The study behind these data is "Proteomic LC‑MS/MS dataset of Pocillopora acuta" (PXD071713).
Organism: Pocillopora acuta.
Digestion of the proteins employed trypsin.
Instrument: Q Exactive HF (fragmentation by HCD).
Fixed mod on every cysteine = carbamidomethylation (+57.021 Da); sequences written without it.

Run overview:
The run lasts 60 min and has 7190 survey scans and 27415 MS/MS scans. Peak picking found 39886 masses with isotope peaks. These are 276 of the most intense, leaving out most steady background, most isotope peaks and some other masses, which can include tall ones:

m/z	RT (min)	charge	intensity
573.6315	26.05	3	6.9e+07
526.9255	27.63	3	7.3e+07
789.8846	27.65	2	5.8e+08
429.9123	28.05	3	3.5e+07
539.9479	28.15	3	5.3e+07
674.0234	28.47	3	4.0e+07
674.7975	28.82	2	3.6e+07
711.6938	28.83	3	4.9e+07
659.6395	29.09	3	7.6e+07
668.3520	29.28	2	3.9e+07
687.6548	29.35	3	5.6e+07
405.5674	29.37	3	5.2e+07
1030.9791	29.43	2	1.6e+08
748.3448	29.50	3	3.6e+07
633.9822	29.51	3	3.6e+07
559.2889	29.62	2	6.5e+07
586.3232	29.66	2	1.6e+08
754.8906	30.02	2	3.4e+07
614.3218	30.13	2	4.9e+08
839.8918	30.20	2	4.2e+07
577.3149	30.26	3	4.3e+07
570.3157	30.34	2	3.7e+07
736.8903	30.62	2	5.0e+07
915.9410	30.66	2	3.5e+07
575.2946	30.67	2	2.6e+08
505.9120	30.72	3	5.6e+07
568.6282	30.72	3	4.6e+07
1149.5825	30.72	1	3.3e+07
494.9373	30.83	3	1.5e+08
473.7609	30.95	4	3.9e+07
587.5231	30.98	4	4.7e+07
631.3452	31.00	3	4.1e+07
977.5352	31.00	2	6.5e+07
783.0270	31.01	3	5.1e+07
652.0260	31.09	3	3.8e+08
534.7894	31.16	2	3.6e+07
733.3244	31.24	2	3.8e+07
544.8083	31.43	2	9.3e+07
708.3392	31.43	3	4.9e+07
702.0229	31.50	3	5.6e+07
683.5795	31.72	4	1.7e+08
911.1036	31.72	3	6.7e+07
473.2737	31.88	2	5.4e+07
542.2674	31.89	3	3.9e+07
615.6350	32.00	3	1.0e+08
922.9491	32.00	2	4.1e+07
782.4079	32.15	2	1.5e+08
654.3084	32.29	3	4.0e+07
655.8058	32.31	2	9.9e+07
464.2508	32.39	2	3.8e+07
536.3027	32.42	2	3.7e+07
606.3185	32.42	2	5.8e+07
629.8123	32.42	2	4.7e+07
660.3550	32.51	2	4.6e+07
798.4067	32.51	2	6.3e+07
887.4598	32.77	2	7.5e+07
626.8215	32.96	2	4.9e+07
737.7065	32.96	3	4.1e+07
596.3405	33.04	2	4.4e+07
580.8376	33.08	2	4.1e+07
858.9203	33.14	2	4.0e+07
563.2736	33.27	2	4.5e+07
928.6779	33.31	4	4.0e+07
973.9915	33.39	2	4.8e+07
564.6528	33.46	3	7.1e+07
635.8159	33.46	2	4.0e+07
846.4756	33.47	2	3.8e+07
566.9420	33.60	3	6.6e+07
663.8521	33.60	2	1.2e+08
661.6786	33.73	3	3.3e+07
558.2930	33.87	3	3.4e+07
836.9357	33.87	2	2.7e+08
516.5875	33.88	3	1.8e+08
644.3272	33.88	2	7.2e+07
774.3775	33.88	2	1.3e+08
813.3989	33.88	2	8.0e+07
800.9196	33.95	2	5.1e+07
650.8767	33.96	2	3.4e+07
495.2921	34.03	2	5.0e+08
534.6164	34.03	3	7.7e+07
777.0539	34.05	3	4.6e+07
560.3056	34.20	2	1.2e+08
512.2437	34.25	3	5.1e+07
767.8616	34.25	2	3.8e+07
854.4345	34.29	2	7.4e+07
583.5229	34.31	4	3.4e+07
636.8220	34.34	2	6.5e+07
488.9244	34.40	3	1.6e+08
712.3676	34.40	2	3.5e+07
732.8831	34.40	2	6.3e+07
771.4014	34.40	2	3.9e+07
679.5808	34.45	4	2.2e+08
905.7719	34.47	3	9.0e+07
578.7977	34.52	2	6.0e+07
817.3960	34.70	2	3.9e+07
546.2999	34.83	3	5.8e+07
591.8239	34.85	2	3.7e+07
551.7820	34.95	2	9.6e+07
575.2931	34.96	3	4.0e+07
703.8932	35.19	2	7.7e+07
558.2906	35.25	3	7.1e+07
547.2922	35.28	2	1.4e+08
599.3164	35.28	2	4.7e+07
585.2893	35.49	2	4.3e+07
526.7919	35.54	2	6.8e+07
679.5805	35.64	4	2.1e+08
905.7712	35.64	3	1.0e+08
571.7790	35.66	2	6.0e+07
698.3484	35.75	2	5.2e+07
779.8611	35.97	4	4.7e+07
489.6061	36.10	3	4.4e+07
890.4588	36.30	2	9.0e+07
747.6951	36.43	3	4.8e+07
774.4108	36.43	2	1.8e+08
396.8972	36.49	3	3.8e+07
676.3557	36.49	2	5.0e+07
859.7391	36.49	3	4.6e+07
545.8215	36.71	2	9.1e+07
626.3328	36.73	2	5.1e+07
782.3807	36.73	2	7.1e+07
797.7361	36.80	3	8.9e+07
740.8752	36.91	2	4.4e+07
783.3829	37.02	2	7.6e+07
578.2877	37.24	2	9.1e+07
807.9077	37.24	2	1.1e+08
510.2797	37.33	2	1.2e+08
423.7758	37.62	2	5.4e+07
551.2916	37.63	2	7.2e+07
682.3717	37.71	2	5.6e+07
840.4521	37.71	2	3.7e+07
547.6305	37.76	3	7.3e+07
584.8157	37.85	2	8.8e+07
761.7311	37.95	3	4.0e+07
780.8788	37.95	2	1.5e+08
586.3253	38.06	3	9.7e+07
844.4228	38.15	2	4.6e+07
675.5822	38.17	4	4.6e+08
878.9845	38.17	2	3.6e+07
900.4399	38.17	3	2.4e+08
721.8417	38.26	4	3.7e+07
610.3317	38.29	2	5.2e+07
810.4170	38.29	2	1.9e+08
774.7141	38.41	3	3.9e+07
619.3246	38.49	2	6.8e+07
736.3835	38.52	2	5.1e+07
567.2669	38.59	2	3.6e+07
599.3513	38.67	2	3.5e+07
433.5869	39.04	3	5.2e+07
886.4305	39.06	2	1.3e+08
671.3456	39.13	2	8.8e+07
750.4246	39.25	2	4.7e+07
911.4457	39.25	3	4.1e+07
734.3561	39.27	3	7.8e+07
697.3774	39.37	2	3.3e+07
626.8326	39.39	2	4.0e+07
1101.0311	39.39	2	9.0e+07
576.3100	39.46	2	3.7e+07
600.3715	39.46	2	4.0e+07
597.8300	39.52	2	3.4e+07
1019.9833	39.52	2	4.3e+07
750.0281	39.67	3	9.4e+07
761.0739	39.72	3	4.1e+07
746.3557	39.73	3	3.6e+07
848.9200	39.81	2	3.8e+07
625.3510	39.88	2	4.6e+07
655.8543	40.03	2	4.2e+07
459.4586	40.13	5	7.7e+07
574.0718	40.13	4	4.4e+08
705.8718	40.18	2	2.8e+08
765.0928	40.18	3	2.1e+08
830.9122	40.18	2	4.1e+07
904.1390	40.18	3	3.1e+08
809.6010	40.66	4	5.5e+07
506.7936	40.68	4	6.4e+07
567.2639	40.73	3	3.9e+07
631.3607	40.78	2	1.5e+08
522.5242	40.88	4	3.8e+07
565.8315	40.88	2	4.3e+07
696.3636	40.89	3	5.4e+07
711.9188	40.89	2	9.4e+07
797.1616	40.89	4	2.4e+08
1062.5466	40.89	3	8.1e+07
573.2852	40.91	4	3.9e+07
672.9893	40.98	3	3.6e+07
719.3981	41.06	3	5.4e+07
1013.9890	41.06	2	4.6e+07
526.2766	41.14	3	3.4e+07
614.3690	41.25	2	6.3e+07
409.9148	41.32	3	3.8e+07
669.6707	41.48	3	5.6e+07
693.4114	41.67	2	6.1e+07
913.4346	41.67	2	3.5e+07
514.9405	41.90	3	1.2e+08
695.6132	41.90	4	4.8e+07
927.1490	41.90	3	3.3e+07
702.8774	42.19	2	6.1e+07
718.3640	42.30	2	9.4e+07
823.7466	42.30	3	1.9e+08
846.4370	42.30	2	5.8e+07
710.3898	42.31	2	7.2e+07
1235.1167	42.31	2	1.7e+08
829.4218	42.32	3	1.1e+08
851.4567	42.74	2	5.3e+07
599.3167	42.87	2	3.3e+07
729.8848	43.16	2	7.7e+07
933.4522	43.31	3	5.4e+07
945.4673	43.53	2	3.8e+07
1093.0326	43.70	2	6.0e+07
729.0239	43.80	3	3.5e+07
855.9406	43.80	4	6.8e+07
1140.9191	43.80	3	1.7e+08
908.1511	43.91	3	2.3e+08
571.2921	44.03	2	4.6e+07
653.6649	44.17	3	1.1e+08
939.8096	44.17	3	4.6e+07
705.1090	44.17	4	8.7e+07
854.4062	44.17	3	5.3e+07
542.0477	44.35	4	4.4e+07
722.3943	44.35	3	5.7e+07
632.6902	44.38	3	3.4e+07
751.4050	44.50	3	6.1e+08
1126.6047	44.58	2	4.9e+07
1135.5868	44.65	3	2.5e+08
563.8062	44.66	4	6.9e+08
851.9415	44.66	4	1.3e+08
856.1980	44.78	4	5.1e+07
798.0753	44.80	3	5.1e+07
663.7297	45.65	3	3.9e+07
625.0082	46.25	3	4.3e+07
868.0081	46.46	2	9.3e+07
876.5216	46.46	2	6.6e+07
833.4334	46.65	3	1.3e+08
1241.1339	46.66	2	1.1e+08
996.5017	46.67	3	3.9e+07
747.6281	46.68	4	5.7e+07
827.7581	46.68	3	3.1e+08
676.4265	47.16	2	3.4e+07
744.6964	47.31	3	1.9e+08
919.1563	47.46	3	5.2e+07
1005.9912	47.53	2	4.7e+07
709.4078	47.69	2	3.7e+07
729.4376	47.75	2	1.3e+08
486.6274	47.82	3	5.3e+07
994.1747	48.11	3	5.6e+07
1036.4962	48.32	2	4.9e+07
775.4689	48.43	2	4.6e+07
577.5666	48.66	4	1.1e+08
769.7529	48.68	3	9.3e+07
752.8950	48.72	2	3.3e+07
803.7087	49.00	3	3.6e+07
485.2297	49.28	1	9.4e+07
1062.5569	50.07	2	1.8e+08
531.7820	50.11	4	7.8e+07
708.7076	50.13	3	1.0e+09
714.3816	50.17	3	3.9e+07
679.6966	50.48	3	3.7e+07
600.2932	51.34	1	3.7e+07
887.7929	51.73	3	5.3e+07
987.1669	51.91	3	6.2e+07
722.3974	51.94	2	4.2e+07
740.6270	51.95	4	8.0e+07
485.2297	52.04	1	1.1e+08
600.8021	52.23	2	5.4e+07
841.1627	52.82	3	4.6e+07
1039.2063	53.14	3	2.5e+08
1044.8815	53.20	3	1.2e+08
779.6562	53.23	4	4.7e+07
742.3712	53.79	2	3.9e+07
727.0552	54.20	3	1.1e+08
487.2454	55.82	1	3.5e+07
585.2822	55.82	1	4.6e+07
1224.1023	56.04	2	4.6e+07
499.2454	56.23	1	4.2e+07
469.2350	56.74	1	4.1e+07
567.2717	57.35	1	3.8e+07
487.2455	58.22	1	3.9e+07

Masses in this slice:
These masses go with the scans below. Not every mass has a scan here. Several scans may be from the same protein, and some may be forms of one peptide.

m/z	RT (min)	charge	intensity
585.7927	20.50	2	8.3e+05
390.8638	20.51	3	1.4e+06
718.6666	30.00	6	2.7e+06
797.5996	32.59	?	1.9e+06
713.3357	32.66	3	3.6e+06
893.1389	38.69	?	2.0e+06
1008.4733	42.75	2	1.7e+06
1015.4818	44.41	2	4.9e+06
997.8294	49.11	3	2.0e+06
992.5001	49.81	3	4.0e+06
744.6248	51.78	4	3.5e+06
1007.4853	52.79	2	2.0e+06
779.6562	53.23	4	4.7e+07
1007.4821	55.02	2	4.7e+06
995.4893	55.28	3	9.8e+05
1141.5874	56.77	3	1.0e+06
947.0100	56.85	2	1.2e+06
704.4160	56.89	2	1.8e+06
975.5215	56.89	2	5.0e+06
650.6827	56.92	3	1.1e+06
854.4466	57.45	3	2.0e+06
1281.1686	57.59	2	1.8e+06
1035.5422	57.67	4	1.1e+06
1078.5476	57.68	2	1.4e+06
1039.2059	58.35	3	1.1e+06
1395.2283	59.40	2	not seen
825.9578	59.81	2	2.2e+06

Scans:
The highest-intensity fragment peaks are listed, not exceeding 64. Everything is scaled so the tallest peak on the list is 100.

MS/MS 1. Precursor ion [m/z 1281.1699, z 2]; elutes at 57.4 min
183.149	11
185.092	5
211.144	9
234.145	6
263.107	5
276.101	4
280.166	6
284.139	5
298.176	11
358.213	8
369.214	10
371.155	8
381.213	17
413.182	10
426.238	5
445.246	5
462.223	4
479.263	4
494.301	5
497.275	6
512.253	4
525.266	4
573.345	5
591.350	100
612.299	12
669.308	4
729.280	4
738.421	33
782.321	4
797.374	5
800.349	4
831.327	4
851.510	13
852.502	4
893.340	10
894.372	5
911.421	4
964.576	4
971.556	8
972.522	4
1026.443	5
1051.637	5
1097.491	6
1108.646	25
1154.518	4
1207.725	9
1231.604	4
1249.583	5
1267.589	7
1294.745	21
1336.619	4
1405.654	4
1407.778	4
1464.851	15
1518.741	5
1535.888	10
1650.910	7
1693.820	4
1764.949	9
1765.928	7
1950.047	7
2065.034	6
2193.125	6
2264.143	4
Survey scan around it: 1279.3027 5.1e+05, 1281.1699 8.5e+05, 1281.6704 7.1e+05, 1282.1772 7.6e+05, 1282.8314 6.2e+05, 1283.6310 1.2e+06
Candidates, best first:
* SPIAGADGQNDAGLSVGSLLFPLFSK 99%
From: Choloylglycine hydrolase/NAAA C-terminal domain-containing protein (PMEA_00025238, A0AAU9XLW7, Pocillopora meandrina)
Peak assignments: 183.149 -> int PI-CO, 185.092 -> b2, 211.144 -> int PI, 234.145 -> y2, 280.166 -> b3-H2O, 298.176 -> b3, 358.213 -> int LFP, 369.214 -> b4, 381.213 -> y3, 426.238 -> b5, 445.246 -> int PLFS, 479.263 -> b6-H2O, 494.301 -> y4, 497.275 -> b6, 525.266 -> int PIAGAD, 573.345 -> y5-H2O, 591.350 -> y5, 612.299 -> b7, 669.308 -> b8, 738.421 -> y6, 797.374 -> b9, 851.510 -> y7, 911.421 -> b10, 964.576 -> y8, 1026.443 -> b11, 1051.637 -> y9, 1097.491 -> b12, 1108.646 -> y10, 1154.518 -> b13, 1207.725 -> y11, 1249.583 -> b14-H2O, 1267.589 -> b14, 1294.745 -> y12, 1336.619 -> b15-H2O, 1464.851 -> y14, 1535.888 -> y15, 1650.910 -> y16, 1693.820 -> b19-NH3, 1764.949 -> y17, 1950.047 -> y19, 2065.034 -> y20, 2193.125 -> y22, 2264.143 -> y23

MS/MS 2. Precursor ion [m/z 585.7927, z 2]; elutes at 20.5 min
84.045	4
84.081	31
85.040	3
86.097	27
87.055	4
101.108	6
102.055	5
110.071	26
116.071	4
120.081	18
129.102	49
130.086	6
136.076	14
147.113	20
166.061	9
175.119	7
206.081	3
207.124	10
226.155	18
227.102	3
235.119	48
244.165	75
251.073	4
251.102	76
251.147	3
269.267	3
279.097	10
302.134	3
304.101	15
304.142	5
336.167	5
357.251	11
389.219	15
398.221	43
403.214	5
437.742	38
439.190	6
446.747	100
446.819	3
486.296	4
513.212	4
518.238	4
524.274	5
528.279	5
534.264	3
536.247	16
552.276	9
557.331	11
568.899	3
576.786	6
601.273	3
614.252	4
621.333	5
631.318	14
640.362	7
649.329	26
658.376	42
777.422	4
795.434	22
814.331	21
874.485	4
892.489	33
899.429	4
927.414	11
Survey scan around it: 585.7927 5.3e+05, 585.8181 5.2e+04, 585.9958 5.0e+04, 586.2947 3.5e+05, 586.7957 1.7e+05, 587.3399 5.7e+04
Candidates, best first:
* DYPHTAELPK 99%
From: Choloylglycine hydrolase/NAAA C-terminal domain-containing protein (PMEA_00025238, A0AAU9XLW7, Pocillopora meandrina)
Peak assignments: 84.045 -> Imm-E-H2O, 84.081 -> Imm-K-NH3, 86.097 -> Imm-L/I, 101.108 -> Imm-K, 102.055 -> Imm-E, 110.071 -> Imm-H, 129.102 -> y1-H2O, 130.086 -> y1-NH3, 136.076 -> Imm-Y, 147.113 -> y1, 207.124 -> int PH-CO, 226.155 -> y2-H2O, 235.119 -> int PH, 244.165 -> y2, 251.102 -> a2, 279.097 -> b2, 302.134 -> int TAE, 336.167 -> int PHT, 357.251 -> y3, 389.219 -> y7-H2O²⁺, 398.221 -> y7²⁺, 437.742 -> y8-H2O²⁺, 439.190 -> int HTAE, 446.747 -> y8²⁺, 486.296 -> y4, 513.212 -> b4, 528.279 -> y9²⁺, 536.247 -> int PHTAE, 557.331 -> y5, 576.786 -> precursor-H2O²⁺, 614.252 -> b5, 640.362 -> y6-H2O, 649.329 -> int PHTAEL, 658.376 -> y6, 777.422 -> y7-H2O, 795.434 -> y7, 814.331 -> b7, 874.485 -> y8-H2O, 892.489 -> y8, 899.429 -> a8, 927.414 -> b8

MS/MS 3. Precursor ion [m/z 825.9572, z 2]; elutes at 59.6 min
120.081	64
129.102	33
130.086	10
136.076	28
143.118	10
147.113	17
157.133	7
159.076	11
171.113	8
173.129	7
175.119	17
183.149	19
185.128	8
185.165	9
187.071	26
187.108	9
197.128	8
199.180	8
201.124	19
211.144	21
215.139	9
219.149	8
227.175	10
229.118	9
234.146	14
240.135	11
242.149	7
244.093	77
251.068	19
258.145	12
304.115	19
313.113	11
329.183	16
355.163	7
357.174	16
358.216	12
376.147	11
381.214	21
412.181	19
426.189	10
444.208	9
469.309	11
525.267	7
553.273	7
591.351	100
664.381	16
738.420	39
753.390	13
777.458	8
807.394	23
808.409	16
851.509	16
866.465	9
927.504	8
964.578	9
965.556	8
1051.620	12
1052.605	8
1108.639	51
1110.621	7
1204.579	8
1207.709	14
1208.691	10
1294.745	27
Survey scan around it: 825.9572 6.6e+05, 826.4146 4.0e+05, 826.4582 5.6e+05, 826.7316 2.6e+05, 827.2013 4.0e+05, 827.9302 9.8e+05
Against scan 1, this peptide measures about 910.43 Da lighter. Recurring here: scan 1's y5, y6, y7, y8, y9, y10, y11 and y12. Moved by the same mass: that scan's b12 to 187.071 (b2 here), b13 to 244.093 (b3 here).
Candidates, best first:
* DAGLSVGSLLFPLFSK 99%
From: Choloylglycine hydrolase/NAAA C-terminal domain-containing protein (PMEA_00025238, A0AAU9XLW7, Pocillopora meandrina)
Peak assignments: 120.081 -> Imm-F, 129.102 -> y1-H2O, 130.086 -> y1-NH3, 143.118 -> int GL-CO, 147.113 -> y1, 159.076 -> a2, 171.113 -> int GL, 173.129 -> int LS-CO, 183.149 -> int PL-CO, 187.071 -> b2, 187.108 -> int SV, 199.180 -> int LL-CO, 201.124 -> int LS, 211.144 -> int PL, 227.175 -> int LL, 234.146 -> y2, 240.135 -> int GLS-H2O, 242.149 -> int AGL, 244.093 -> b3, 258.145 -> int GLS, 329.183 -> a4, 357.174 -> b4, 358.216 -> int LFP, 381.214 -> y3, 444.208 -> b5, 525.267 -> b6-H2O, 591.351 -> y5, 738.420 -> y6, 851.509 -> y7, 964.578 -> y8, 1051.620 -> y9, 1108.639 -> y10, 1207.709 -> y11, 1294.745 -> y12

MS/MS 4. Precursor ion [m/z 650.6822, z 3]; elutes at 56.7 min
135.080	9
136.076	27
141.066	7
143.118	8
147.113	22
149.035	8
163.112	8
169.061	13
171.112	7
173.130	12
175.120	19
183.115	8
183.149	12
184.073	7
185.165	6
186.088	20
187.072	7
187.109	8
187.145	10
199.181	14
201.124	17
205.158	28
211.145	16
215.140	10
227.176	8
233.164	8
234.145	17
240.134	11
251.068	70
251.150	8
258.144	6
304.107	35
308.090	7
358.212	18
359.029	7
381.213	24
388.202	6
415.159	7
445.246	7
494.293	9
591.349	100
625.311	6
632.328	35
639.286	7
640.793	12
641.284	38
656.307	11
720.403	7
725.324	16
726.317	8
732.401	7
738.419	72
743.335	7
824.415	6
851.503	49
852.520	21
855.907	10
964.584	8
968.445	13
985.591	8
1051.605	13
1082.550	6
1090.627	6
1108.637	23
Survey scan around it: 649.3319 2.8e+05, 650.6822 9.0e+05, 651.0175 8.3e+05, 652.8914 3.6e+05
Against scan 3, this peptide measures about 299.12 Da heavier. The peaks in common include scan 3's y2, y3, y5, y6, y7, y8, y9 and y10. Moved by the same mass: scan 3's b4 to 656.307 (b7 here), b5 to 743.335 (b8 here).
Candidates, best first:
* GQNDAGLSVGSLLFPLFSK 99%
From: Choloylglycine hydrolase/NAAA C-terminal domain-containing protein (PMEA_00025238, A0AAU9XLW7, Pocillopora meandrina)
Peak assignments: 143.118 -> int GL-CO, 147.113 -> y1, 169.061 -> b2-NH3, 171.112 -> int GL, 173.130 -> int LS-CO, 183.115 -> int LS-H2O, 183.149 -> int PL-CO, 186.088 -> b2, 187.072 -> int DA, 187.109 -> int SV, 199.181 -> int LL-CO, 201.124 -> int LS, 211.145 -> int PL, 227.176 -> int LL, 234.145 -> y2, 240.134 -> int GLS-H2O, 258.144 -> int GLS, 358.212 -> int LFP, 381.213 -> y3, 415.159 -> b4, 445.246 -> int PLFS, 494.293 -> y4, 591.349 -> y5, 639.286 -> b7-NH3, 656.307 -> b7, 720.403 -> y6-H2O, 725.324 -> b8-H2O, 726.317 -> b8-NH3, 738.419 -> y6, 743.335 -> b8, 851.503 -> y7, 964.584 -> y8, 968.445 -> b11-H2O, 1051.605 -> y9, 1090.627 -> y10-H2O, 1108.637 -> y10

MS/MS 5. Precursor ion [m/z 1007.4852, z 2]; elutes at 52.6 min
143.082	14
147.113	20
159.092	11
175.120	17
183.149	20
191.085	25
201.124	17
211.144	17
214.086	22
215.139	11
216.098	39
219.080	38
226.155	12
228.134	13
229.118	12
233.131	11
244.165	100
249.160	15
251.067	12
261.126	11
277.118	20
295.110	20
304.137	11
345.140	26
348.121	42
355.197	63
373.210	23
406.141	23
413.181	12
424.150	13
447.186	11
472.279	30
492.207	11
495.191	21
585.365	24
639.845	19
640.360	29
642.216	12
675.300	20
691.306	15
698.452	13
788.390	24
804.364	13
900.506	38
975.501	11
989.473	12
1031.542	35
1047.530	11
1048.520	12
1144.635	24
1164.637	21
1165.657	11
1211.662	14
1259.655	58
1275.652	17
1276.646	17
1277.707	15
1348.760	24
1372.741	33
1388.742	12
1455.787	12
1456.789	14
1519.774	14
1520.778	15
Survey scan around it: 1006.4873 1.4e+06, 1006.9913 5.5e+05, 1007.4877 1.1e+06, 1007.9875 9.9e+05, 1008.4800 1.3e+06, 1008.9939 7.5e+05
Candidates, best first:
* SMEFM[+15.9949]IDLMSDIIVEPK 98%
From: Choloylglycine hydrolase/NAAA C-terminal domain-containing protein (PMEA_00025238, A0AAU9XLW7, Pocillopora meandrina)
Peak assignments: 147.113 -> y1, 191.085 -> a2, 201.124 -> int ID-CO, 219.080 -> b2, 226.155 -> y2-H2O, 229.118 -> int ID, 233.131 -> int M[+15.9949]I-CO, 244.165 -> y2, 261.126 -> int M[+15.9949]I, 277.118 -> int EF, 295.110 -> int FM[+15.9949], 348.121 -> b3, 355.197 -> y3-H2O, 373.210 -> y3, 472.279 -> y4, 495.191 -> b4, 585.365 -> y5, 642.216 -> b5, 698.452 -> y6, 900.506 -> y8, 1031.542 -> y9, 1144.635 -> y10, 1259.655 -> y11, 1372.741 -> y12, 1519.774 -> y13, 1520.778 -> y13 M+1

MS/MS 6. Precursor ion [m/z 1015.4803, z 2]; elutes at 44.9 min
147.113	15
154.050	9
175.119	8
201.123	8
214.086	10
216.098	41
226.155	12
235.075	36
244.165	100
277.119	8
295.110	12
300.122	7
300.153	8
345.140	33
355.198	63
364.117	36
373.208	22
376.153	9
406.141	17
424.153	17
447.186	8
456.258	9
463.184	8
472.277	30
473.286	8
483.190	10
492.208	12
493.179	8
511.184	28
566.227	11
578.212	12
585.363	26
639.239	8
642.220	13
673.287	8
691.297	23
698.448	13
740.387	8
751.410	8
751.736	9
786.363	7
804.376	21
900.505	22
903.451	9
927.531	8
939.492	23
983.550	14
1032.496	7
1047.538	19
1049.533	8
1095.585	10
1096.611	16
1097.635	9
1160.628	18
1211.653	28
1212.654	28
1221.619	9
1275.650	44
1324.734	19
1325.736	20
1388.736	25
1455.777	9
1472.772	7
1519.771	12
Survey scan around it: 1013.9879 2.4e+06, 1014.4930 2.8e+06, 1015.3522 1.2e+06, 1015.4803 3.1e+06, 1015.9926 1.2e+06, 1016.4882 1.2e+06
Compared with scan 5, the neutral mass is about 15.99 Da heavier. Shared peaks include scan 5's y1, y2, y3, y4, y5, y6, y8 and y13. Shifted by that mass: that scan's b2 to 235.075, b3 to 364.117, b4 to 511.184, y9 to 1047.538, y10 to 1160.628.
Candidates, best first:
* SM[+15.9949]EFMIDLM[+15.9949]SDIIVEPK 99%
From: Choloylglycine hydrolase/NAAA C-terminal domain-containing protein (PMEA_00025238, A0AAU9XLW7, Pocillopora meandrina)
Peak assignments: 147.113 -> y1, 226.155 -> y2-H2O, 235.075 -> b2, 244.165 -> y2, 277.119 -> int EF, 300.122 -> b3-CH4SO, 355.198 -> y3-H2O, 364.117 -> b3, 373.208 -> y3, 376.153 -> int DLM[+15.9949], 406.141 -> int M[+15.9949]EF-H2O, 424.153 -> int M[+15.9949]EF, 447.186 -> b4-CH4SO, 463.184 -> int DLM[+15.9949]S, 472.277 -> y4, 483.190 -> a4, 493.179 -> b4-H2O, 511.184 -> b4, 585.363 -> y5, 642.220 -> b5, 698.448 -> y6, 900.505 -> y8, 1047.538 -> y9, 1160.628 -> y10, 1211.653 -> y11-CH4SO, 1212.654 -> y11-CH4SO M+1, 1275.650 -> y11, 1324.734 -> y12-CH4SO, 1325.736 -> y12-CH4SO M+1, 1388.736 -> y12, 1455.777 -> y13-CH4SO, 1519.771 -> y13

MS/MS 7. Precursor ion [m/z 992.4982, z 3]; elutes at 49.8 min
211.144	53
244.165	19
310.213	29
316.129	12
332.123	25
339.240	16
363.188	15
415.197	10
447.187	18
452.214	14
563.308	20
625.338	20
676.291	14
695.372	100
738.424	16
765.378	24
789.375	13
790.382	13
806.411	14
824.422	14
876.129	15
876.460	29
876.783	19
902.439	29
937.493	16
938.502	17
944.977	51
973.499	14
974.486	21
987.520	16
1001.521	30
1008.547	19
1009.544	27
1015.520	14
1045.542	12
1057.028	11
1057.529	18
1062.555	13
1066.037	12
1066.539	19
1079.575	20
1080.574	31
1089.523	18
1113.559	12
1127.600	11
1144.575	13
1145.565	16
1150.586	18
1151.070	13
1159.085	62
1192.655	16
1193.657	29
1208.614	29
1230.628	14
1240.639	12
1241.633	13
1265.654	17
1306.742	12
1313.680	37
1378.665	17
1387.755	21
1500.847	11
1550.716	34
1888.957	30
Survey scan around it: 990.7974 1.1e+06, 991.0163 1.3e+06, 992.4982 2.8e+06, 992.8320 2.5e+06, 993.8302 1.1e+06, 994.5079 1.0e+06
Candidates, best first:
* DSFPLVWELPLKGDSFELHW[+15.9949]SITDK 90%
From: a variant or close relative of Choloylglycine hydrolase/NAAA C-terminal domain-containing protein (PMEA_00025238, A0AAU9XLW7, Pocillopora meandrina)
Peak assignments: 310.213 -> int PLV, 332.123 -> b3-H2O, 339.240 -> int PLK, 363.188 -> y3, 415.197 -> int VWE, 447.187 -> b4, 563.308 -> y5, 625.338 -> int PLVWE, 738.424 -> int PLVWEL, 765.378 -> y6, 876.129 -> y22³⁺, 876.460 -> y22³⁺ M+1, 902.439 -> y7, 944.977 -> y16²⁺, 1001.521 -> y17²⁺, 1015.520 -> y8, 1057.028 -> y18-H2O²⁺, 1057.529 -> y18-NH3²⁺, 1066.037 -> y18²⁺, 1066.539 -> y18²⁺ M+1, 1144.575 -> y9, 1159.085 -> y19²⁺, 1208.614 -> y20²⁺, 1313.680 -> y22²⁺, 1378.665 -> y11, 1550.716 -> y13, 1888.957 -> y16

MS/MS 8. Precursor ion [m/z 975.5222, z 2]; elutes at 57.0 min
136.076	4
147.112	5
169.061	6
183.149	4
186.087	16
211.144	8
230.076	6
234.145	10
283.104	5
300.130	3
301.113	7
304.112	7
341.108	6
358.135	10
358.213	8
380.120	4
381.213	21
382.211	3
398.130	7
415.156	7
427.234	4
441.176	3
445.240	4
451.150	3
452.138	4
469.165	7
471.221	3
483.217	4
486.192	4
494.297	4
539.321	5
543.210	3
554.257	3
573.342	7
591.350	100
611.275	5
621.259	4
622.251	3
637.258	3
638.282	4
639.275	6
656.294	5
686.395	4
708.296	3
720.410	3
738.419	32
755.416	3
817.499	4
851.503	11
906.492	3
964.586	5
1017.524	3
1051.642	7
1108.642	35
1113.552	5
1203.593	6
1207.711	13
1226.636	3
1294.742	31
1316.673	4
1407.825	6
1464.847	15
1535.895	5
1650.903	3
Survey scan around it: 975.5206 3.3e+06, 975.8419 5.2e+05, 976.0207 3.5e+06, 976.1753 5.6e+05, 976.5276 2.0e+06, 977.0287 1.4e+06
Same neutral mass as scan 4, at another charge and at about the same time. The peaks in common include that scan's y2, y3, y4, y5, y6, y7, y8 and y10.
Candidates, best first:
* GQNDAGLSVGSLLFPLFSK 99%
From: Choloylglycine hydrolase/NAAA C-terminal domain-containing protein (PMEA_00025238, A0AAU9XLW7, Pocillopora meandrina)
Peak assignments: 147.112 -> y1, 169.061 -> b2-NH3, 183.149 -> int PL-CO, 186.087 -> b2, 211.144 -> int PL, 230.076 -> int ND, 234.145 -> y2, 283.104 -> b3-NH3, 300.130 -> b3, 301.113 -> int NDA, 358.135 -> int QND, 358.213 -> int LFP, 381.213 -> y3, 398.130 -> b4-NH3, 415.156 -> b4, 469.165 -> b5-NH3, 486.192 -> b5, 494.297 -> y4, 543.210 -> b6, 573.342 -> y5-H2O, 591.350 -> y5, 638.282 -> b7-H2O, 639.275 -> b7-NH3, 656.294 -> b7, 720.410 -> y6-H2O, 738.419 -> y6, 851.503 -> y7, 964.586 -> y8, 1108.642 -> y10, 1207.711 -> y11, 1294.742 -> y12, 1407.825 -> y13, 1464.847 -> y14, 1535.895 -> y15, 1650.903 -> y16

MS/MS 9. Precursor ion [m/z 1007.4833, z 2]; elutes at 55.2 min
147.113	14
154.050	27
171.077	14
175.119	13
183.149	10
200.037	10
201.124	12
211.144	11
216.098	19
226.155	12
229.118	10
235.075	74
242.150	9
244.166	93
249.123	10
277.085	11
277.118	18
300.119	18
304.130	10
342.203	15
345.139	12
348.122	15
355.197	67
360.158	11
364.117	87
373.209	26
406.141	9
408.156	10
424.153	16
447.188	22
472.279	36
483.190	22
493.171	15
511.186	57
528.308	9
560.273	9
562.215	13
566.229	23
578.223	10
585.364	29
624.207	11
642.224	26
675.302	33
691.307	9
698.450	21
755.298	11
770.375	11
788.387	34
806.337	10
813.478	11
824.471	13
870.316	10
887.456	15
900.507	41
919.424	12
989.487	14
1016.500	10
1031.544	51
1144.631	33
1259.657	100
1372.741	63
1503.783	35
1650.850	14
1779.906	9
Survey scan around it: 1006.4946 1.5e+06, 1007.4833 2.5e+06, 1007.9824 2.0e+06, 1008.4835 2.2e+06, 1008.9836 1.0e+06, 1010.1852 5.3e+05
The same precursor as scan 5, but 3 min later. A modification may sit on another residue here, which would move the fragments between the two sites. The peaks in common include scan 5's y4, y5, y6, y8, y9, y10, y11 and y12.
Candidates, best first:
* SM[+15.9949]EFMIDLMSDIIVEPK 99%
From: Choloylglycine hydrolase/NAAA C-terminal domain-containing protein (PMEA_00025238, A0AAU9XLW7, Pocillopora meandrina)
Peak assignments: 147.113 -> y1, 171.077 -> b2-CH4SO, 201.124 -> int ID-CO, 226.155 -> y2-H2O, 229.118 -> int ID, 235.075 -> b2, 244.166 -> y2, 249.123 -> int EF-CO, 277.085 -> int M[+15.9949]E, 277.118 -> int EF, 300.119 -> b3-CH4SO, 342.203 -> int IDL, 355.197 -> y3-H2O, 360.158 -> int MID, 364.117 -> b3, 373.209 -> y3, 406.141 -> int M[+15.9949]EF-H2O, 408.156 -> int EFM, 424.153 -> int M[+15.9949]EF, 447.188 -> b4-CH4SO, 472.279 -> y4, 483.190 -> a4, 493.171 -> b4-H2O, 511.186 -> b4, 585.364 -> y5, 642.224 -> b5, 698.450 -> y6, 806.337 -> b7-CH4SO, 813.478 -> y7, 900.507 -> y8, 919.424 -> b8-CH4SO, 1031.544 -> y9, 1144.631 -> y10, 1259.657 -> y11, 1372.741 -> y12, 1503.783 -> y13, 1650.850 -> y14, 1779.906 -> y15

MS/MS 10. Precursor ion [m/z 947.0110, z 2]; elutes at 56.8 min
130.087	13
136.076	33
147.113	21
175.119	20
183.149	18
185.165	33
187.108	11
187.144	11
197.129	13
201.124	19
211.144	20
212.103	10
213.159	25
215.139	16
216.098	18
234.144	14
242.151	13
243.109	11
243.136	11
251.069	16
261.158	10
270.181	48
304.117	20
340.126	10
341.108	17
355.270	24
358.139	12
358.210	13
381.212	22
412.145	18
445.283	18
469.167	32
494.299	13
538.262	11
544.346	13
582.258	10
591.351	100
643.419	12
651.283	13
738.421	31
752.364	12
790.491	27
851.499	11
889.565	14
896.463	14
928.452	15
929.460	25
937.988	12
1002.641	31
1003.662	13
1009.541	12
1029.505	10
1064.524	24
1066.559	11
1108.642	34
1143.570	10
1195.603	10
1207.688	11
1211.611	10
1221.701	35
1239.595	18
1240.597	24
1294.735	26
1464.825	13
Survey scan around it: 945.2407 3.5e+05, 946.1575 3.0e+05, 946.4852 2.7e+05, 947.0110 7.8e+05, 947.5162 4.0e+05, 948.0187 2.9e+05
Against scan 4, the neutral mass is about 57.02 Da lighter. The peaks in common include scan 4's y1, y2, y3, y4, y5, y6, y7 and y10. Moved by the same mass: scan 4's b4 to 358.139 (b3 here).
Candidates, best first:
* QNDAGLSVGSLLFPLFSK 99%
From: Choloylglycine hydrolase/NAAA C-terminal domain-containing protein (PMEA_00025238, A0AAU9XLW7, Pocillopora meandrina)
Peak assignments: 130.087 -> y1-NH3, 147.113 -> y1, 234.144 -> y2, 242.151 -> int AGL, 243.109 -> b2, 340.126 -> b3-H2O, 341.108 -> b3-NH3, 358.139 -> b3, 358.210 -> int LFP, 381.212 -> y3, 412.145 -> b4-NH3, 469.167 -> b5-NH3, 494.299 -> y4, 582.258 -> b6-NH3, 591.351 -> y5, 738.421 -> y6, 851.499 -> y7, 937.988 -> precursor-H2O²⁺, 1108.642 -> y10, 1207.688 -> y11, 1294.735 -> y12, 1464.825 -> y14

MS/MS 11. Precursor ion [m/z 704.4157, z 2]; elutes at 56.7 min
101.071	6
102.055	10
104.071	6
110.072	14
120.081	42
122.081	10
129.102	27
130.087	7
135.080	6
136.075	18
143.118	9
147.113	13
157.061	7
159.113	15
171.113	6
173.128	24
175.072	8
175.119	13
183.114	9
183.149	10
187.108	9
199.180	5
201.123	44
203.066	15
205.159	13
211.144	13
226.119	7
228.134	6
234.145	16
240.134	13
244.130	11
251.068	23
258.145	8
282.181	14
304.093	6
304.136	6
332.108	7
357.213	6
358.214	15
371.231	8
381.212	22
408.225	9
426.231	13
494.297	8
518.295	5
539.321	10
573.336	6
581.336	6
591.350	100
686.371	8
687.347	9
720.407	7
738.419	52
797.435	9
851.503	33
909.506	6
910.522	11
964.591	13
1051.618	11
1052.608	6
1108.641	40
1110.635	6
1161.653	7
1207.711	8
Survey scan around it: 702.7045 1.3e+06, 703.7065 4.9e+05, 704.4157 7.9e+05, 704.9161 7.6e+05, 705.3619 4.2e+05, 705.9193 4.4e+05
Against scan 3, the neutral mass is about 243.08 Da lighter. The peaks in common include scan 3's y3, y5, y6, y7, y8, y9, y10 and y11. Moved by the same mass: that scan's b5 to 201.123 (b2 here).
Candidates, best first:
* LSVGSLLFPLFSK 99%
From: Choloylglycine hydrolase/NAAA C-terminal domain-containing protein (PMEA_00025238, A0AAU9XLW7, Pocillopora meandrina)
Peak assignments: 120.081 -> Imm-F, 129.102 -> y1-H2O, 130.087 -> y1-NH3, 147.113 -> y1, 159.113 -> int SV-CO, 173.128 -> a2, 183.114 -> b2-H2O, 183.149 -> int PL-CO, 187.108 -> int SV, 201.123 -> b2, 211.144 -> int PL, 226.119 -> int SVG-H2O, 234.145 -> y2, 240.134 -> int GSL-H2O, 244.130 -> int SVG, 258.145 -> int GSL, 282.181 -> b3-H2O, 357.213 -> b4, 358.214 -> int LFP, 371.231 -> int GSLL, 381.212 -> y3, 426.231 -> b5-H2O, 494.297 -> y4, 539.321 -> b6-H2O, 573.336 -> y5-H2O, 591.350 -> y5, 720.407 -> y6-H2O, 738.419 -> y6, 851.503 -> y7, 964.591 -> y8, 1051.618 -> y9, 1108.641 -> y10, 1207.711 -> y11

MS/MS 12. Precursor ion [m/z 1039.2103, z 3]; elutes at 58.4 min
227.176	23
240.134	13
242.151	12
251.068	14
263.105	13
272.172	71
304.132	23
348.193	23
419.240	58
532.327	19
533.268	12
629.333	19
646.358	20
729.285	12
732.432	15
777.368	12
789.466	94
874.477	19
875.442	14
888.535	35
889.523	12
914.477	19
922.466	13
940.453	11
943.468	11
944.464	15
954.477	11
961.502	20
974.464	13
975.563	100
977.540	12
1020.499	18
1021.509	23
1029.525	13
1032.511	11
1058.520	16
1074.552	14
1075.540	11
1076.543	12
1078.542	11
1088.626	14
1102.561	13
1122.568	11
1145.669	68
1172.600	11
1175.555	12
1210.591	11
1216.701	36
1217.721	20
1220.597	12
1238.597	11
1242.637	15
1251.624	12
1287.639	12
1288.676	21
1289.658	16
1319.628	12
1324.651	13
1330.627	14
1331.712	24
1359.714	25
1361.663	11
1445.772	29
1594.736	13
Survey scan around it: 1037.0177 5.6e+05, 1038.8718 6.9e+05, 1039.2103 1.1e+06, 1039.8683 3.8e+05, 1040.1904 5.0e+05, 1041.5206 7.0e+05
Candidates, best first: unknown

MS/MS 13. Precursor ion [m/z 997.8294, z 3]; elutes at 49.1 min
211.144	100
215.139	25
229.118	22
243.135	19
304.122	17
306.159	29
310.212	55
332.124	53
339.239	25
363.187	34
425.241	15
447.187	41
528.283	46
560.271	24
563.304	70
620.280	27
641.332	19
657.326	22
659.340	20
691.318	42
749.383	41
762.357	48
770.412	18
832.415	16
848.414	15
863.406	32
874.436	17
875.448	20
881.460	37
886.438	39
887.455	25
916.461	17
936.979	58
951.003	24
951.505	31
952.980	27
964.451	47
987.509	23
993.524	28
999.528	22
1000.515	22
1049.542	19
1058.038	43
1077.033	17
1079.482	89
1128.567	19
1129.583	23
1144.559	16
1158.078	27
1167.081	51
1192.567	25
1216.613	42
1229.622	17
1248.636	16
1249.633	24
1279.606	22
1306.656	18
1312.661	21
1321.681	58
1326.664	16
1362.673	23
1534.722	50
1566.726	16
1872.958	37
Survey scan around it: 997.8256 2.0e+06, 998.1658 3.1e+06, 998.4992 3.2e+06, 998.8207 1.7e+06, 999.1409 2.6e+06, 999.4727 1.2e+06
Compared with scan 7, this peptide measures about 15.99 Da heavier. The peaks in common include scan 7's b4, y3 and y5. Shifted by that mass, divided by the ion's charge: that scan's y19²⁺ to 1167.081, y20²⁺ to 1216.613, y22²⁺ to 1321.681, y22³⁺ to 881.460.
Candidates, best first:
* DSFPLVW[+31.9898]ELPLKGDSFELHWSITDK 90%
From: a variant or close relative of Choloylglycine hydrolase/NAAA C-terminal domain-containing protein (PMEA_00025238, A0AAU9XLW7, Pocillopora meandrina)
Peak assignments: 211.144 -> int PL, 215.139 -> int IT, 243.135 -> int EL, 310.212 -> int PLV, 332.124 -> b3-H2O, 339.239 -> int PLK, 363.187 -> y3, 447.187 -> b4, 528.283 -> int PLVW[+31.9898], 560.271 -> b5, 563.304 -> y5, 641.332 -> b6-H2O, 657.326 -> int PLVW[+31.9898]E, 659.340 -> b6, 749.383 -> y6, 770.412 -> int PLVW[+31.9898]EL, 881.460 -> y22³⁺, 886.438 -> y7, 936.979 -> y16²⁺, 993.524 -> y17²⁺, 999.528 -> y8, 1049.542 -> y18-NH3²⁺, 1058.038 -> y18²⁺, 1128.567 -> y9, 1158.078 -> y19-H2O²⁺, 1167.081 -> y19²⁺, 1216.613 -> y20²⁺, 1312.661 -> y22-H2O²⁺, 1321.681 -> y22²⁺, 1362.673 -> y11, 1534.722 -> y13, 1872.958 -> y16

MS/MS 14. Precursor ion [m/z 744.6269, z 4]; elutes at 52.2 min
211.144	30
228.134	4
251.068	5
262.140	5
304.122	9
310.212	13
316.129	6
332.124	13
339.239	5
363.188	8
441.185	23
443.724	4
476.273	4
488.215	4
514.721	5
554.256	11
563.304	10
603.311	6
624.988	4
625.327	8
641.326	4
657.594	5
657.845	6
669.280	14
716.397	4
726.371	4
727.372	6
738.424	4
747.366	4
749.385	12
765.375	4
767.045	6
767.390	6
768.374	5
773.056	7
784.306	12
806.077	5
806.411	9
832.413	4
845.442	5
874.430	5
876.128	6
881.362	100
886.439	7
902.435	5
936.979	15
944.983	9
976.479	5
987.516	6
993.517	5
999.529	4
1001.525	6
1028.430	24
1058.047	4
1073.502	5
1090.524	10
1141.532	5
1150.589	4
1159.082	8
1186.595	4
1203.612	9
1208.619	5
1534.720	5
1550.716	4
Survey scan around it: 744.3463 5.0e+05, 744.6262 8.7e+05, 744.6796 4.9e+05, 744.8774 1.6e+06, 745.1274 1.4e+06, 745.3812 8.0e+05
Same neutral mass as scan 7, in a different charge state, but 2 min later. A modification may sit on another residue here, which would move the fragments between the two sites. The peaks in common include scan 7's y3, y5, y19²⁺, y20²⁺ and y22³⁺.
Candidates, best first:
* DSFPLVW[+15.9949]ELPLKGDSFELHWSITDK 85%
From: a variant or close relative of Choloylglycine hydrolase/NAAA C-terminal domain-containing protein (PMEA_00025238, A0AAU9XLW7, Pocillopora meandrina)
Peak assignments: 262.140 -> y2, 310.212 -> int PLV, 332.124 -> b3-H2O, 339.239 -> int PLK, 363.188 -> y3, 443.724 -> y7²⁺, 476.273 -> y4, 563.304 -> y5, 624.988 -> y16³⁺, 625.327 -> y16³⁺ M+1, 641.326 -> b6-H2O, 749.385 -> y6, 773.056 -> y19³⁺, 806.077 -> y20³⁺, 806.411 -> y20³⁺ M+1, 876.128 -> y22³⁺, 886.439 -> y7, 936.979 -> y16²⁺, 993.517 -> y17²⁺, 999.529 -> y8, 1058.047 -> y18²⁺, 1159.082 -> y19²⁺, 1208.619 -> y20²⁺, 1534.720 -> y13

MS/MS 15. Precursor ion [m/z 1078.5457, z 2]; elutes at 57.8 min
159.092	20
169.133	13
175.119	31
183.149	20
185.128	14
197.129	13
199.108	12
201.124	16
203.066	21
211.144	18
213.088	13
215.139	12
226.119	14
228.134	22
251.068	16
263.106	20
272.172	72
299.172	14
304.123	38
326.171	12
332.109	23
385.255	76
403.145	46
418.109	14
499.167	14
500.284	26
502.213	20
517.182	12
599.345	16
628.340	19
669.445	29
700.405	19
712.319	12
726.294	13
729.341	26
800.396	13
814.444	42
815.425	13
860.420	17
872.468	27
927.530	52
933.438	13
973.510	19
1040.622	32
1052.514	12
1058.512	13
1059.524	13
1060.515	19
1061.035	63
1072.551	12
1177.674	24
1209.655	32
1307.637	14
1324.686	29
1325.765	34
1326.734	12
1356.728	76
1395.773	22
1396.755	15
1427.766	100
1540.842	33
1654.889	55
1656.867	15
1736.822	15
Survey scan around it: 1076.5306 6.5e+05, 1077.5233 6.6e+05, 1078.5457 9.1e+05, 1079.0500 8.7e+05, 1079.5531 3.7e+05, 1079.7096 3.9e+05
Candidates, best first: unidentified

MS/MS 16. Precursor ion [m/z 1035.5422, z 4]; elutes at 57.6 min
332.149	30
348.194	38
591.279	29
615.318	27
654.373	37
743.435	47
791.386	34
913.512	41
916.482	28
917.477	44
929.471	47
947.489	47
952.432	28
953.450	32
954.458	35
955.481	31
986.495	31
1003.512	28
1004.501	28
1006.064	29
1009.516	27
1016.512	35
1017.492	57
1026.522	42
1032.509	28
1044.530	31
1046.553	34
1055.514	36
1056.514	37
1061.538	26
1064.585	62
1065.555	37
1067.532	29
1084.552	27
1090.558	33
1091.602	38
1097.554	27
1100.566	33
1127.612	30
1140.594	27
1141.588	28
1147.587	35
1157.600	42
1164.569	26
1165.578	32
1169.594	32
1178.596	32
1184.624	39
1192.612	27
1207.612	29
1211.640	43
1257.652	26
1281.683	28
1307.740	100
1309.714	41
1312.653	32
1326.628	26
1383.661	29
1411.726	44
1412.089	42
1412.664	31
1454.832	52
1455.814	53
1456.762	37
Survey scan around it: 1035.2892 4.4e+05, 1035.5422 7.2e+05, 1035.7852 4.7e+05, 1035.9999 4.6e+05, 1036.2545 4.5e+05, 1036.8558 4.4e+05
Candidates, best first:
* IAYLNGLDSPIAGADGQNDAGLSVGSLLFPLFSKYQTVPK at M+2 35%
* IAYLNGLDSPIAGADGQN[+0.9840]DAGLSVGSLLFPLFSKYQTVPK at M+1 20%
The 1 Da shift has two readings: isotope or deamidation.
From: Choloylglycine hydrolase/NAAA C-terminal domain-containing protein (PMEA_00025238, A0AAU9XLW7, Pocillopora meandrina), if the peptide is right
Peak assignments, taking the likeliest candidate: 348.194 -> b3, 615.318 -> b6-NH3, 654.373 -> y11²⁺, 929.471 -> b9-H2O, 947.489 -> b9, 1006.064 -> y18²⁺, 1026.522 -> b10-H2O, 1044.530 -> b10, 1140.594 -> b11-NH3, 1141.588 -> b11-NH3 M+1, 1157.600 -> b11, 1211.640 -> b12-NH3, 1307.740 -> y11, 1454.832 -> y12

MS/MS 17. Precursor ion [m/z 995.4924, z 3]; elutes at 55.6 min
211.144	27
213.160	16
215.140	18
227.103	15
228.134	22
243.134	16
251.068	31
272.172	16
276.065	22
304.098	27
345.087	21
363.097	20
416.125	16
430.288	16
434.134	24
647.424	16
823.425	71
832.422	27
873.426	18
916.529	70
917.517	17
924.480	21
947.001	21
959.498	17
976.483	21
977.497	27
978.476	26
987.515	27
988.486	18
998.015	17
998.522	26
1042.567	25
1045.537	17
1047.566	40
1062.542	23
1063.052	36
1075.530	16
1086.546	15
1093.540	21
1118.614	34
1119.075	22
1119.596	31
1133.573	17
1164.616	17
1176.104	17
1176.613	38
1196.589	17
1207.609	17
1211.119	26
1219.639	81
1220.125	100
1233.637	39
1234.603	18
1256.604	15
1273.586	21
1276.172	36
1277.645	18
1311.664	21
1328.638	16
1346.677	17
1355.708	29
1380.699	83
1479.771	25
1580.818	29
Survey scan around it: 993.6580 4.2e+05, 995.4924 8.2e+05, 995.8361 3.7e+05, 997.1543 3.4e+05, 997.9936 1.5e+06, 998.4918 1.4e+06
Candidates, best first:
* CDSAISNLEFAIW[+15.9949]VLGNFGTVEDVRR 30%
From: a variant or close relative of Choloylglycine hydrolase/NAAA C-terminal domain-containing protein (PMEA_00025238, A0AAU9XLW7, Pocillopora meandrina), if the peptide is right
Peak assignments: 276.065 -> b2, 345.087 -> b3-H2O, 363.097 -> b3, 416.125 -> b4-H2O, 430.288 -> y3, 434.134 -> b4, 823.425 -> y14-H2O²⁺, 832.422 -> y14²⁺, 924.480 -> y16²⁺, 998.015 -> y17²⁺, 998.522 -> y17²⁺ M+1, 1062.542 -> y18²⁺, 1063.052 -> y18²⁺ M+1, 1119.075 -> y19²⁺, 1176.104 -> y20²⁺, 1176.613 -> y20²⁺ M+1, 1211.119 -> y21-NH3²⁺, 1219.639 -> y21²⁺, 1276.172 -> y22²⁺, 1311.664 -> y23²⁺, 1346.677 -> y24-NH3²⁺

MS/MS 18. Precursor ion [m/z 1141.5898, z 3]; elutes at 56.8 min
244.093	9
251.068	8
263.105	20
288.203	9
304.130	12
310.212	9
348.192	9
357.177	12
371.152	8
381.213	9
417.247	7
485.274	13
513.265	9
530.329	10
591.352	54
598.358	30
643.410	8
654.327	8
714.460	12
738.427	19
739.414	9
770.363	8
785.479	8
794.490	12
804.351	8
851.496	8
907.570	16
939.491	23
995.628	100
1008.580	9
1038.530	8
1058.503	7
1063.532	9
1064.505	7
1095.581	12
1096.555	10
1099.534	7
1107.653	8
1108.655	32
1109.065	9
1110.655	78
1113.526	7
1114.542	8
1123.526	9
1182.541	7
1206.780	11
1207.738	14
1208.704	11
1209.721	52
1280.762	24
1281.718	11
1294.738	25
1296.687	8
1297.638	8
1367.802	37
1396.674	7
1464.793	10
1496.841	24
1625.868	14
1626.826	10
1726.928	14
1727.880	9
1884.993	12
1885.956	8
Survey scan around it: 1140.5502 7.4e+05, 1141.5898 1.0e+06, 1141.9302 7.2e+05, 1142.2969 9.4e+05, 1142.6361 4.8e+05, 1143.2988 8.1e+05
Candidates, best first:
* IAYLN[+0.9840]GLDSPIAGADGQNDAGLSVGSLLFPLFSK at M+1 45%
* IAYLNGLDSPIAGADGQN[+0.9840]DAGLSVGSLLFPLFSK at M+1 5%
From: Choloylglycine hydrolase/NAAA C-terminal domain-containing protein (PMEA_00025238, A0AAU9XLW7, Pocillopora meandrina), if the peptide is right
Peak assignments, taking the likeliest candidate: 348.192 -> b3, 381.213 -> y3, 417.247 -> y7-H2O²⁺, 591.352 -> y5, 738.427 -> y6, 851.496 -> y7, 1108.655 -> y10, 1294.738 -> y12

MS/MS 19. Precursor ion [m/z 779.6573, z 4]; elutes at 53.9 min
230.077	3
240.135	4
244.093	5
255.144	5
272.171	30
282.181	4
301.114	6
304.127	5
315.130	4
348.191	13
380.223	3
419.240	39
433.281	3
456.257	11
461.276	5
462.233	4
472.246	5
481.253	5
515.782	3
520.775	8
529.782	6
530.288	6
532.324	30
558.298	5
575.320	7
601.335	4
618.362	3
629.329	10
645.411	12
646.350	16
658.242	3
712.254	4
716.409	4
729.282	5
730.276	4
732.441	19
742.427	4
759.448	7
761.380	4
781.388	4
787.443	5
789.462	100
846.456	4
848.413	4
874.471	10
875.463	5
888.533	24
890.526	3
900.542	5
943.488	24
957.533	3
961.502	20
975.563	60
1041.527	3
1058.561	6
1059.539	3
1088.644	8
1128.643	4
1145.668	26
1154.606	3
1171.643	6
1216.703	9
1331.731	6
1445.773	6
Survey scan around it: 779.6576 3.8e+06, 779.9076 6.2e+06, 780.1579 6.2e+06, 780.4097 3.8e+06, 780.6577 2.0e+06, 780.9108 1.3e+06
Candidates, best first: unknown

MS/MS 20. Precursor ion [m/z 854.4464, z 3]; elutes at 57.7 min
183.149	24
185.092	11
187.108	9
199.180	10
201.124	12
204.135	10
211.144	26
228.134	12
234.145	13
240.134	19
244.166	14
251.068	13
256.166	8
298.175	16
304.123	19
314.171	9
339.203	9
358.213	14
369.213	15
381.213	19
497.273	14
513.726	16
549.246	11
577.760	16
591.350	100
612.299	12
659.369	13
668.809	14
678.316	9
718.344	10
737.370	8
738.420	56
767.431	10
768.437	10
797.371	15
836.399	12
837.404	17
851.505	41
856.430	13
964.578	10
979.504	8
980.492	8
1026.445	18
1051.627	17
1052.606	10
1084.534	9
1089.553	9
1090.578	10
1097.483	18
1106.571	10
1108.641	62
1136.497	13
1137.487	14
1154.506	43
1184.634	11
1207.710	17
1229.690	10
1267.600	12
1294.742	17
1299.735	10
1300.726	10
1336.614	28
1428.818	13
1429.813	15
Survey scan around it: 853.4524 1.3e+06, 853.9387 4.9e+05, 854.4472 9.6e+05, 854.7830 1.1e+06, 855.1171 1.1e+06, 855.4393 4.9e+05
The same neutral mass as scan 1, at another charge and at about the same time. Shared peaks include scan 1's y5, y6, y7, y8, y9, y10, y11 and y12.
Candidates, best first:
* SPIAGADGQNDAGLSVGSLLFPLFSK 95%
From: Choloylglycine hydrolase/NAAA C-terminal domain-containing protein (PMEA_00025238, A0AAU9XLW7, Pocillopora meandrina)
Peak assignments: 183.149 -> int PI-CO, 185.092 -> b2, 187.108 -> int SV, 201.124 -> int LS, 211.144 -> int PI, 234.145 -> y2, 298.175 -> b3, 339.203 -> int PIAG, 358.213 -> int LFP, 369.213 -> b4, 381.213 -> y3, 497.273 -> b6, 591.350 -> y5, 612.299 -> b7, 738.420 -> y6, 768.437 -> y15²⁺, 797.371 -> b9, 851.505 -> y7, 964.578 -> y8, 1026.445 -> b11, 1051.627 -> y9, 1097.483 -> b12, 1108.641 -> y10, 1136.497 -> b13-H2O, 1137.487 -> b13-NH3, 1154.506 -> b13, 1207.710 -> y11, 1267.600 -> b14, 1294.742 -> y12, 1336.614 -> b15-H2O

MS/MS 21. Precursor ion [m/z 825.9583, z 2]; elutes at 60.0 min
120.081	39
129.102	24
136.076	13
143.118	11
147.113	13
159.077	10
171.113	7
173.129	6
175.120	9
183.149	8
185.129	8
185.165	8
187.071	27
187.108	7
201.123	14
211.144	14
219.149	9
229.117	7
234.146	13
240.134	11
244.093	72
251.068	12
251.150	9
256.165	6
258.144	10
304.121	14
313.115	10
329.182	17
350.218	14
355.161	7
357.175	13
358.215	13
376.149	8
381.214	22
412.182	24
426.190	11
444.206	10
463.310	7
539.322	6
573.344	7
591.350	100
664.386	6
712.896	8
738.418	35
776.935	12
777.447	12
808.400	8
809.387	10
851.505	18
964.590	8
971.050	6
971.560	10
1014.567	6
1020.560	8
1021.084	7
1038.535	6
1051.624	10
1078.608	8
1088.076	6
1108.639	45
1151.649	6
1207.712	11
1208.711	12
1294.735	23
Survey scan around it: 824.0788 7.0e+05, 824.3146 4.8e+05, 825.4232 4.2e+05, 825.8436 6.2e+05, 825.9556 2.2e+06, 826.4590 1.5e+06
Same precursor as scan 3 and at about the same time. The peaks in common include that scan's y5, y6, y7, y8, y9, y10, y11 and y12.
Candidates, best first:
* DAGLSVGSLLFPLFSK 99%
From: Choloylglycine hydrolase/NAAA C-terminal domain-containing protein (PMEA_00025238, A0AAU9XLW7, Pocillopora meandrina)
Peak assignments: 120.081 -> Imm-F, 129.102 -> y1-H2O, 143.118 -> int GL-CO, 147.113 -> y1, 159.077 -> a2, 171.113 -> int GL, 173.129 -> int LS-CO, 183.149 -> int PL-CO, 187.071 -> b2, 187.108 -> int SV, 201.123 -> int LS, 211.144 -> int PL, 234.146 -> y2, 240.134 -> int GLS-H2O, 244.093 -> b3, 258.144 -> int GLS, 329.182 -> a4, 357.175 -> b4, 358.215 -> int LFP, 381.214 -> y3, 444.206 -> b5, 573.344 -> y5-H2O, 591.350 -> y5, 738.418 -> y6, 851.505 -> y7, 964.590 -> y8, 1051.624 -> y9, 1108.639 -> y10, 1207.712 -> y11, 1208.711 -> y11 M+1, 1294.735 -> y12

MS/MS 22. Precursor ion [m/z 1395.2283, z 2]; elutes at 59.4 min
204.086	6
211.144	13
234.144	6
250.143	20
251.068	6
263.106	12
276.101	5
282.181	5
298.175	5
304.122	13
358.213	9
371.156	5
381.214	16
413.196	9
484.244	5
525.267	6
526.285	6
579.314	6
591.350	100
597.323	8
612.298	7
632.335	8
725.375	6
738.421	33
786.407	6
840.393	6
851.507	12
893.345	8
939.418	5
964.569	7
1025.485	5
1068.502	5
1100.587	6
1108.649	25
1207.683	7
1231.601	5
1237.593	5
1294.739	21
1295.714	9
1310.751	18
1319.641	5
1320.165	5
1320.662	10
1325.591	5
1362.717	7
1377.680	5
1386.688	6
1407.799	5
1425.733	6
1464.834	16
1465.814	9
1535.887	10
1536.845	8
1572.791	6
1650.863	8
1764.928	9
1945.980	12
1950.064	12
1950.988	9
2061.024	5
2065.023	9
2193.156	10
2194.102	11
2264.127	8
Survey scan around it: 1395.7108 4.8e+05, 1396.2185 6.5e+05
Relative to scan 1, the neutral mass is about 228.12 Da heavier. Recurring here: scan 1's y12, y14, y15, y17, y19, y20, y22 and y23. Moved by the same mass: scan 1's b3 to 526.285 (b5 here), b4 to 597.323 (b6 here), b6 to 725.375 (b8 here), b9 to 1025.485 (b11 here), b12 to 1325.591 (b14 here).
Candidates, best first:
* LDSPIAGADGQNDAGLSVGSLLFPLFSK 99%
From: Choloylglycine hydrolase/NAAA C-terminal domain-containing protein (PMEA_00025238, A0AAU9XLW7, Pocillopora meandrina)
Peak assignments: 211.144 -> int PI, 234.144 -> y2, 282.181 -> int PIA, 298.175 -> int SPI, 358.213 -> int LFP, 381.214 -> y3, 413.196 -> b4, 525.267 -> int PIAGAD, 526.285 -> b5, 579.314 -> b6-H2O, 591.350 -> y5, 597.323 -> b6, 725.375 -> b8, 738.421 -> y6, 840.393 -> b9, 851.507 -> y7, 964.569 -> y8, 1025.485 -> b11, 1108.649 -> y10, 1294.739 -> y12, 1325.591 -> b14, 1386.688 -> precursor-NH3²⁺, 1407.799 -> y13, 1464.834 -> y14, 1535.887 -> y15, 1764.928 -> y17, 1950.064 -> y19, 2065.023 -> y20, 2193.156 -> y22, 2264.127 -> y23

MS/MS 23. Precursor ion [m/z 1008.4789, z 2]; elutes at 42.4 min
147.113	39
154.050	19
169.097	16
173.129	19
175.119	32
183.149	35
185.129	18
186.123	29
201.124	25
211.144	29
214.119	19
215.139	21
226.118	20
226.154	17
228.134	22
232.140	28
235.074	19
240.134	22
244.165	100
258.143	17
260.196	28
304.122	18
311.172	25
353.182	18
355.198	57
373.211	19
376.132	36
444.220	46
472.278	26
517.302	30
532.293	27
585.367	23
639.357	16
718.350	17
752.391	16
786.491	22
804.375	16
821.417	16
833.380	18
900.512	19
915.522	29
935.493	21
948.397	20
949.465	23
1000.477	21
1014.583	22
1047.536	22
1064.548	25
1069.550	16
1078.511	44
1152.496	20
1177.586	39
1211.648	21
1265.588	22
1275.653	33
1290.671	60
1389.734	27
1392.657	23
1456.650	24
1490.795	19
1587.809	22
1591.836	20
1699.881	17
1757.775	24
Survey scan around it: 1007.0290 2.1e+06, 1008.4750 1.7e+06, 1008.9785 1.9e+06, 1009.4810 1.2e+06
Candidates, best first:
* SMEFMIDLM[+15.9949]SDIIVEPK at M+2 99%
From: Choloylglycine hydrolase/NAAA C-terminal domain-containing protein (PMEA_00025238, A0AAU9XLW7, Pocillopora meandrina)
Peak assignments: 147.113 -> y1, 226.154 -> y2-H2O, 244.165 -> y2, 355.198 -> y3-H2O, 373.211 -> y3, 472.278 -> y4, 585.367 -> y5, 900.512 -> y8, 1047.536 -> y9, 1211.648 -> y11-CH4SO, 1275.653 -> y11

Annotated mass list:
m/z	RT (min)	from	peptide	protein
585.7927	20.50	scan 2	DYPHTAELPK	Choloylglycine hydrolase/NAAA C-terminal domain-containing protein (A0AAU9XLW7)
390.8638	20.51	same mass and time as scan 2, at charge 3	DYPHTAELPK	Choloylglycine hydrolase/NAAA C-terminal domain-containing protein (A0AAU9XLW7)
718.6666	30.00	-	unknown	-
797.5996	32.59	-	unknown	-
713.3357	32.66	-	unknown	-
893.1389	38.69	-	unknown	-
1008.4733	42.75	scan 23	SMEFMIDLM[+15.9949]SDIIVEPK at M+2	Choloylglycine hydrolase/NAAA C-terminal domain-containing protein (A0AAU9XLW7)
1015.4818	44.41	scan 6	SM[+15.9949]EFMIDLM[+15.9949]SDIIVEPK	Choloylglycine hydrolase/NAAA C-terminal domain-containing protein (A0AAU9XLW7)
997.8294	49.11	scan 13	DSFPLVW[+31.9898]ELPLKGDSFELHWSITDK	a variant or close relative of Choloylglycine hydrolase/NAAA C-terminal domain-containing protein (A0AAU9XLW7)
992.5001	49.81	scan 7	DSFPLVWELPLKGDSFELHW[+15.9949]SITDK	a variant or close relative of Choloylglycine hydrolase/NAAA C-terminal domain-containing protein (A0AAU9XLW7)
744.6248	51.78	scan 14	DSFPLVW[+15.9949]ELPLKGDSFELHWSITDK	a variant or close relative of Choloylglycine hydrolase/NAAA C-terminal domain-containing protein (A0AAU9XLW7)
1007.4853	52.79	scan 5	SMEFM[+15.9949]IDLMSDIIVEPK	Choloylglycine hydrolase/NAAA C-terminal domain-containing protein (A0AAU9XLW7)
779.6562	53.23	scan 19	unknown	-
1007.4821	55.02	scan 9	SM[+15.9949]EFMIDLMSDIIVEPK	Choloylglycine hydrolase/NAAA C-terminal domain-containing protein (A0AAU9XLW7)
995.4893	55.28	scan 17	CDSAISNLEFAIW[+15.9949]VLGNFGTVEDVRR (only a guess)	a variant or close relative of Choloylglycine hydrolase/NAAA C-terminal domain-containing protein (A0AAU9XLW7), if the peptide is right
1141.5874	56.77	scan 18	IAYLN[+0.9840]GLDSPIAGADGQNDAGLSVGSLLFPLFSK at M+1 (only a guess)	Choloylglycine hydrolase/NAAA C-terminal domain-containing protein (A0AAU9XLW7), if the peptide is right
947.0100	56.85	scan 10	QNDAGLSVGSLLFPLFSK	Choloylglycine hydrolase/NAAA C-terminal domain-containing protein (A0AAU9XLW7)
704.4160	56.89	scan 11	LSVGSLLFPLFSK	Choloylglycine hydrolase/NAAA C-terminal domain-containing protein (A0AAU9XLW7)
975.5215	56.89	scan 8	GQNDAGLSVGSLLFPLFSK	Choloylglycine hydrolase/NAAA C-terminal domain-containing protein (A0AAU9XLW7)
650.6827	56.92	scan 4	GQNDAGLSVGSLLFPLFSK	Choloylglycine hydrolase/NAAA C-terminal domain-containing protein (A0AAU9XLW7)
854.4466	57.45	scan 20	SPIAGADGQNDAGLSVGSLLFPLFSK	Choloylglycine hydrolase/NAAA C-terminal domain-containing protein (A0AAU9XLW7)
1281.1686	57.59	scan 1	SPIAGADGQNDAGLSVGSLLFPLFSK	Choloylglycine hydrolase/NAAA C-terminal domain-containing protein (A0AAU9XLW7)
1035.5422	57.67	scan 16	IAYLNGLDSPIAGADGQNDAGLSVGSLLFPLFSKYQTVPK at M+2 (only a guess)	Choloylglycine hydrolase/NAAA C-terminal domain-containing protein (A0AAU9XLW7), if the peptide is right
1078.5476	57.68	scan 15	unknown	-
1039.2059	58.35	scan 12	unknown	-
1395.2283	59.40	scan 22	LDSPIAGADGQNDAGLSVGSLLFPLFSK	Choloylglycine hydrolase/NAAA C-terminal domain-containing protein (A0AAU9XLW7)
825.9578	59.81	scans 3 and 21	DAGLSVGSLLFPLFSK	Choloylglycine hydrolase/NAAA C-terminal domain-containing protein (A0AAU9XLW7)

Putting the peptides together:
- Scans 1, 2, 3, 4, 5, 6, 7, 8, 9, 10, 11, 13, 14, 20, 21, 22 and 23: 9 peptides of Choloylglycine hydrolase/NAAA C-terminal domain-containing protein (PMEA_00025238, A0AAU9XLW7, Pocillopora meandrina) or of its close relatives. Scans 16, 17 and 18 may belong here too.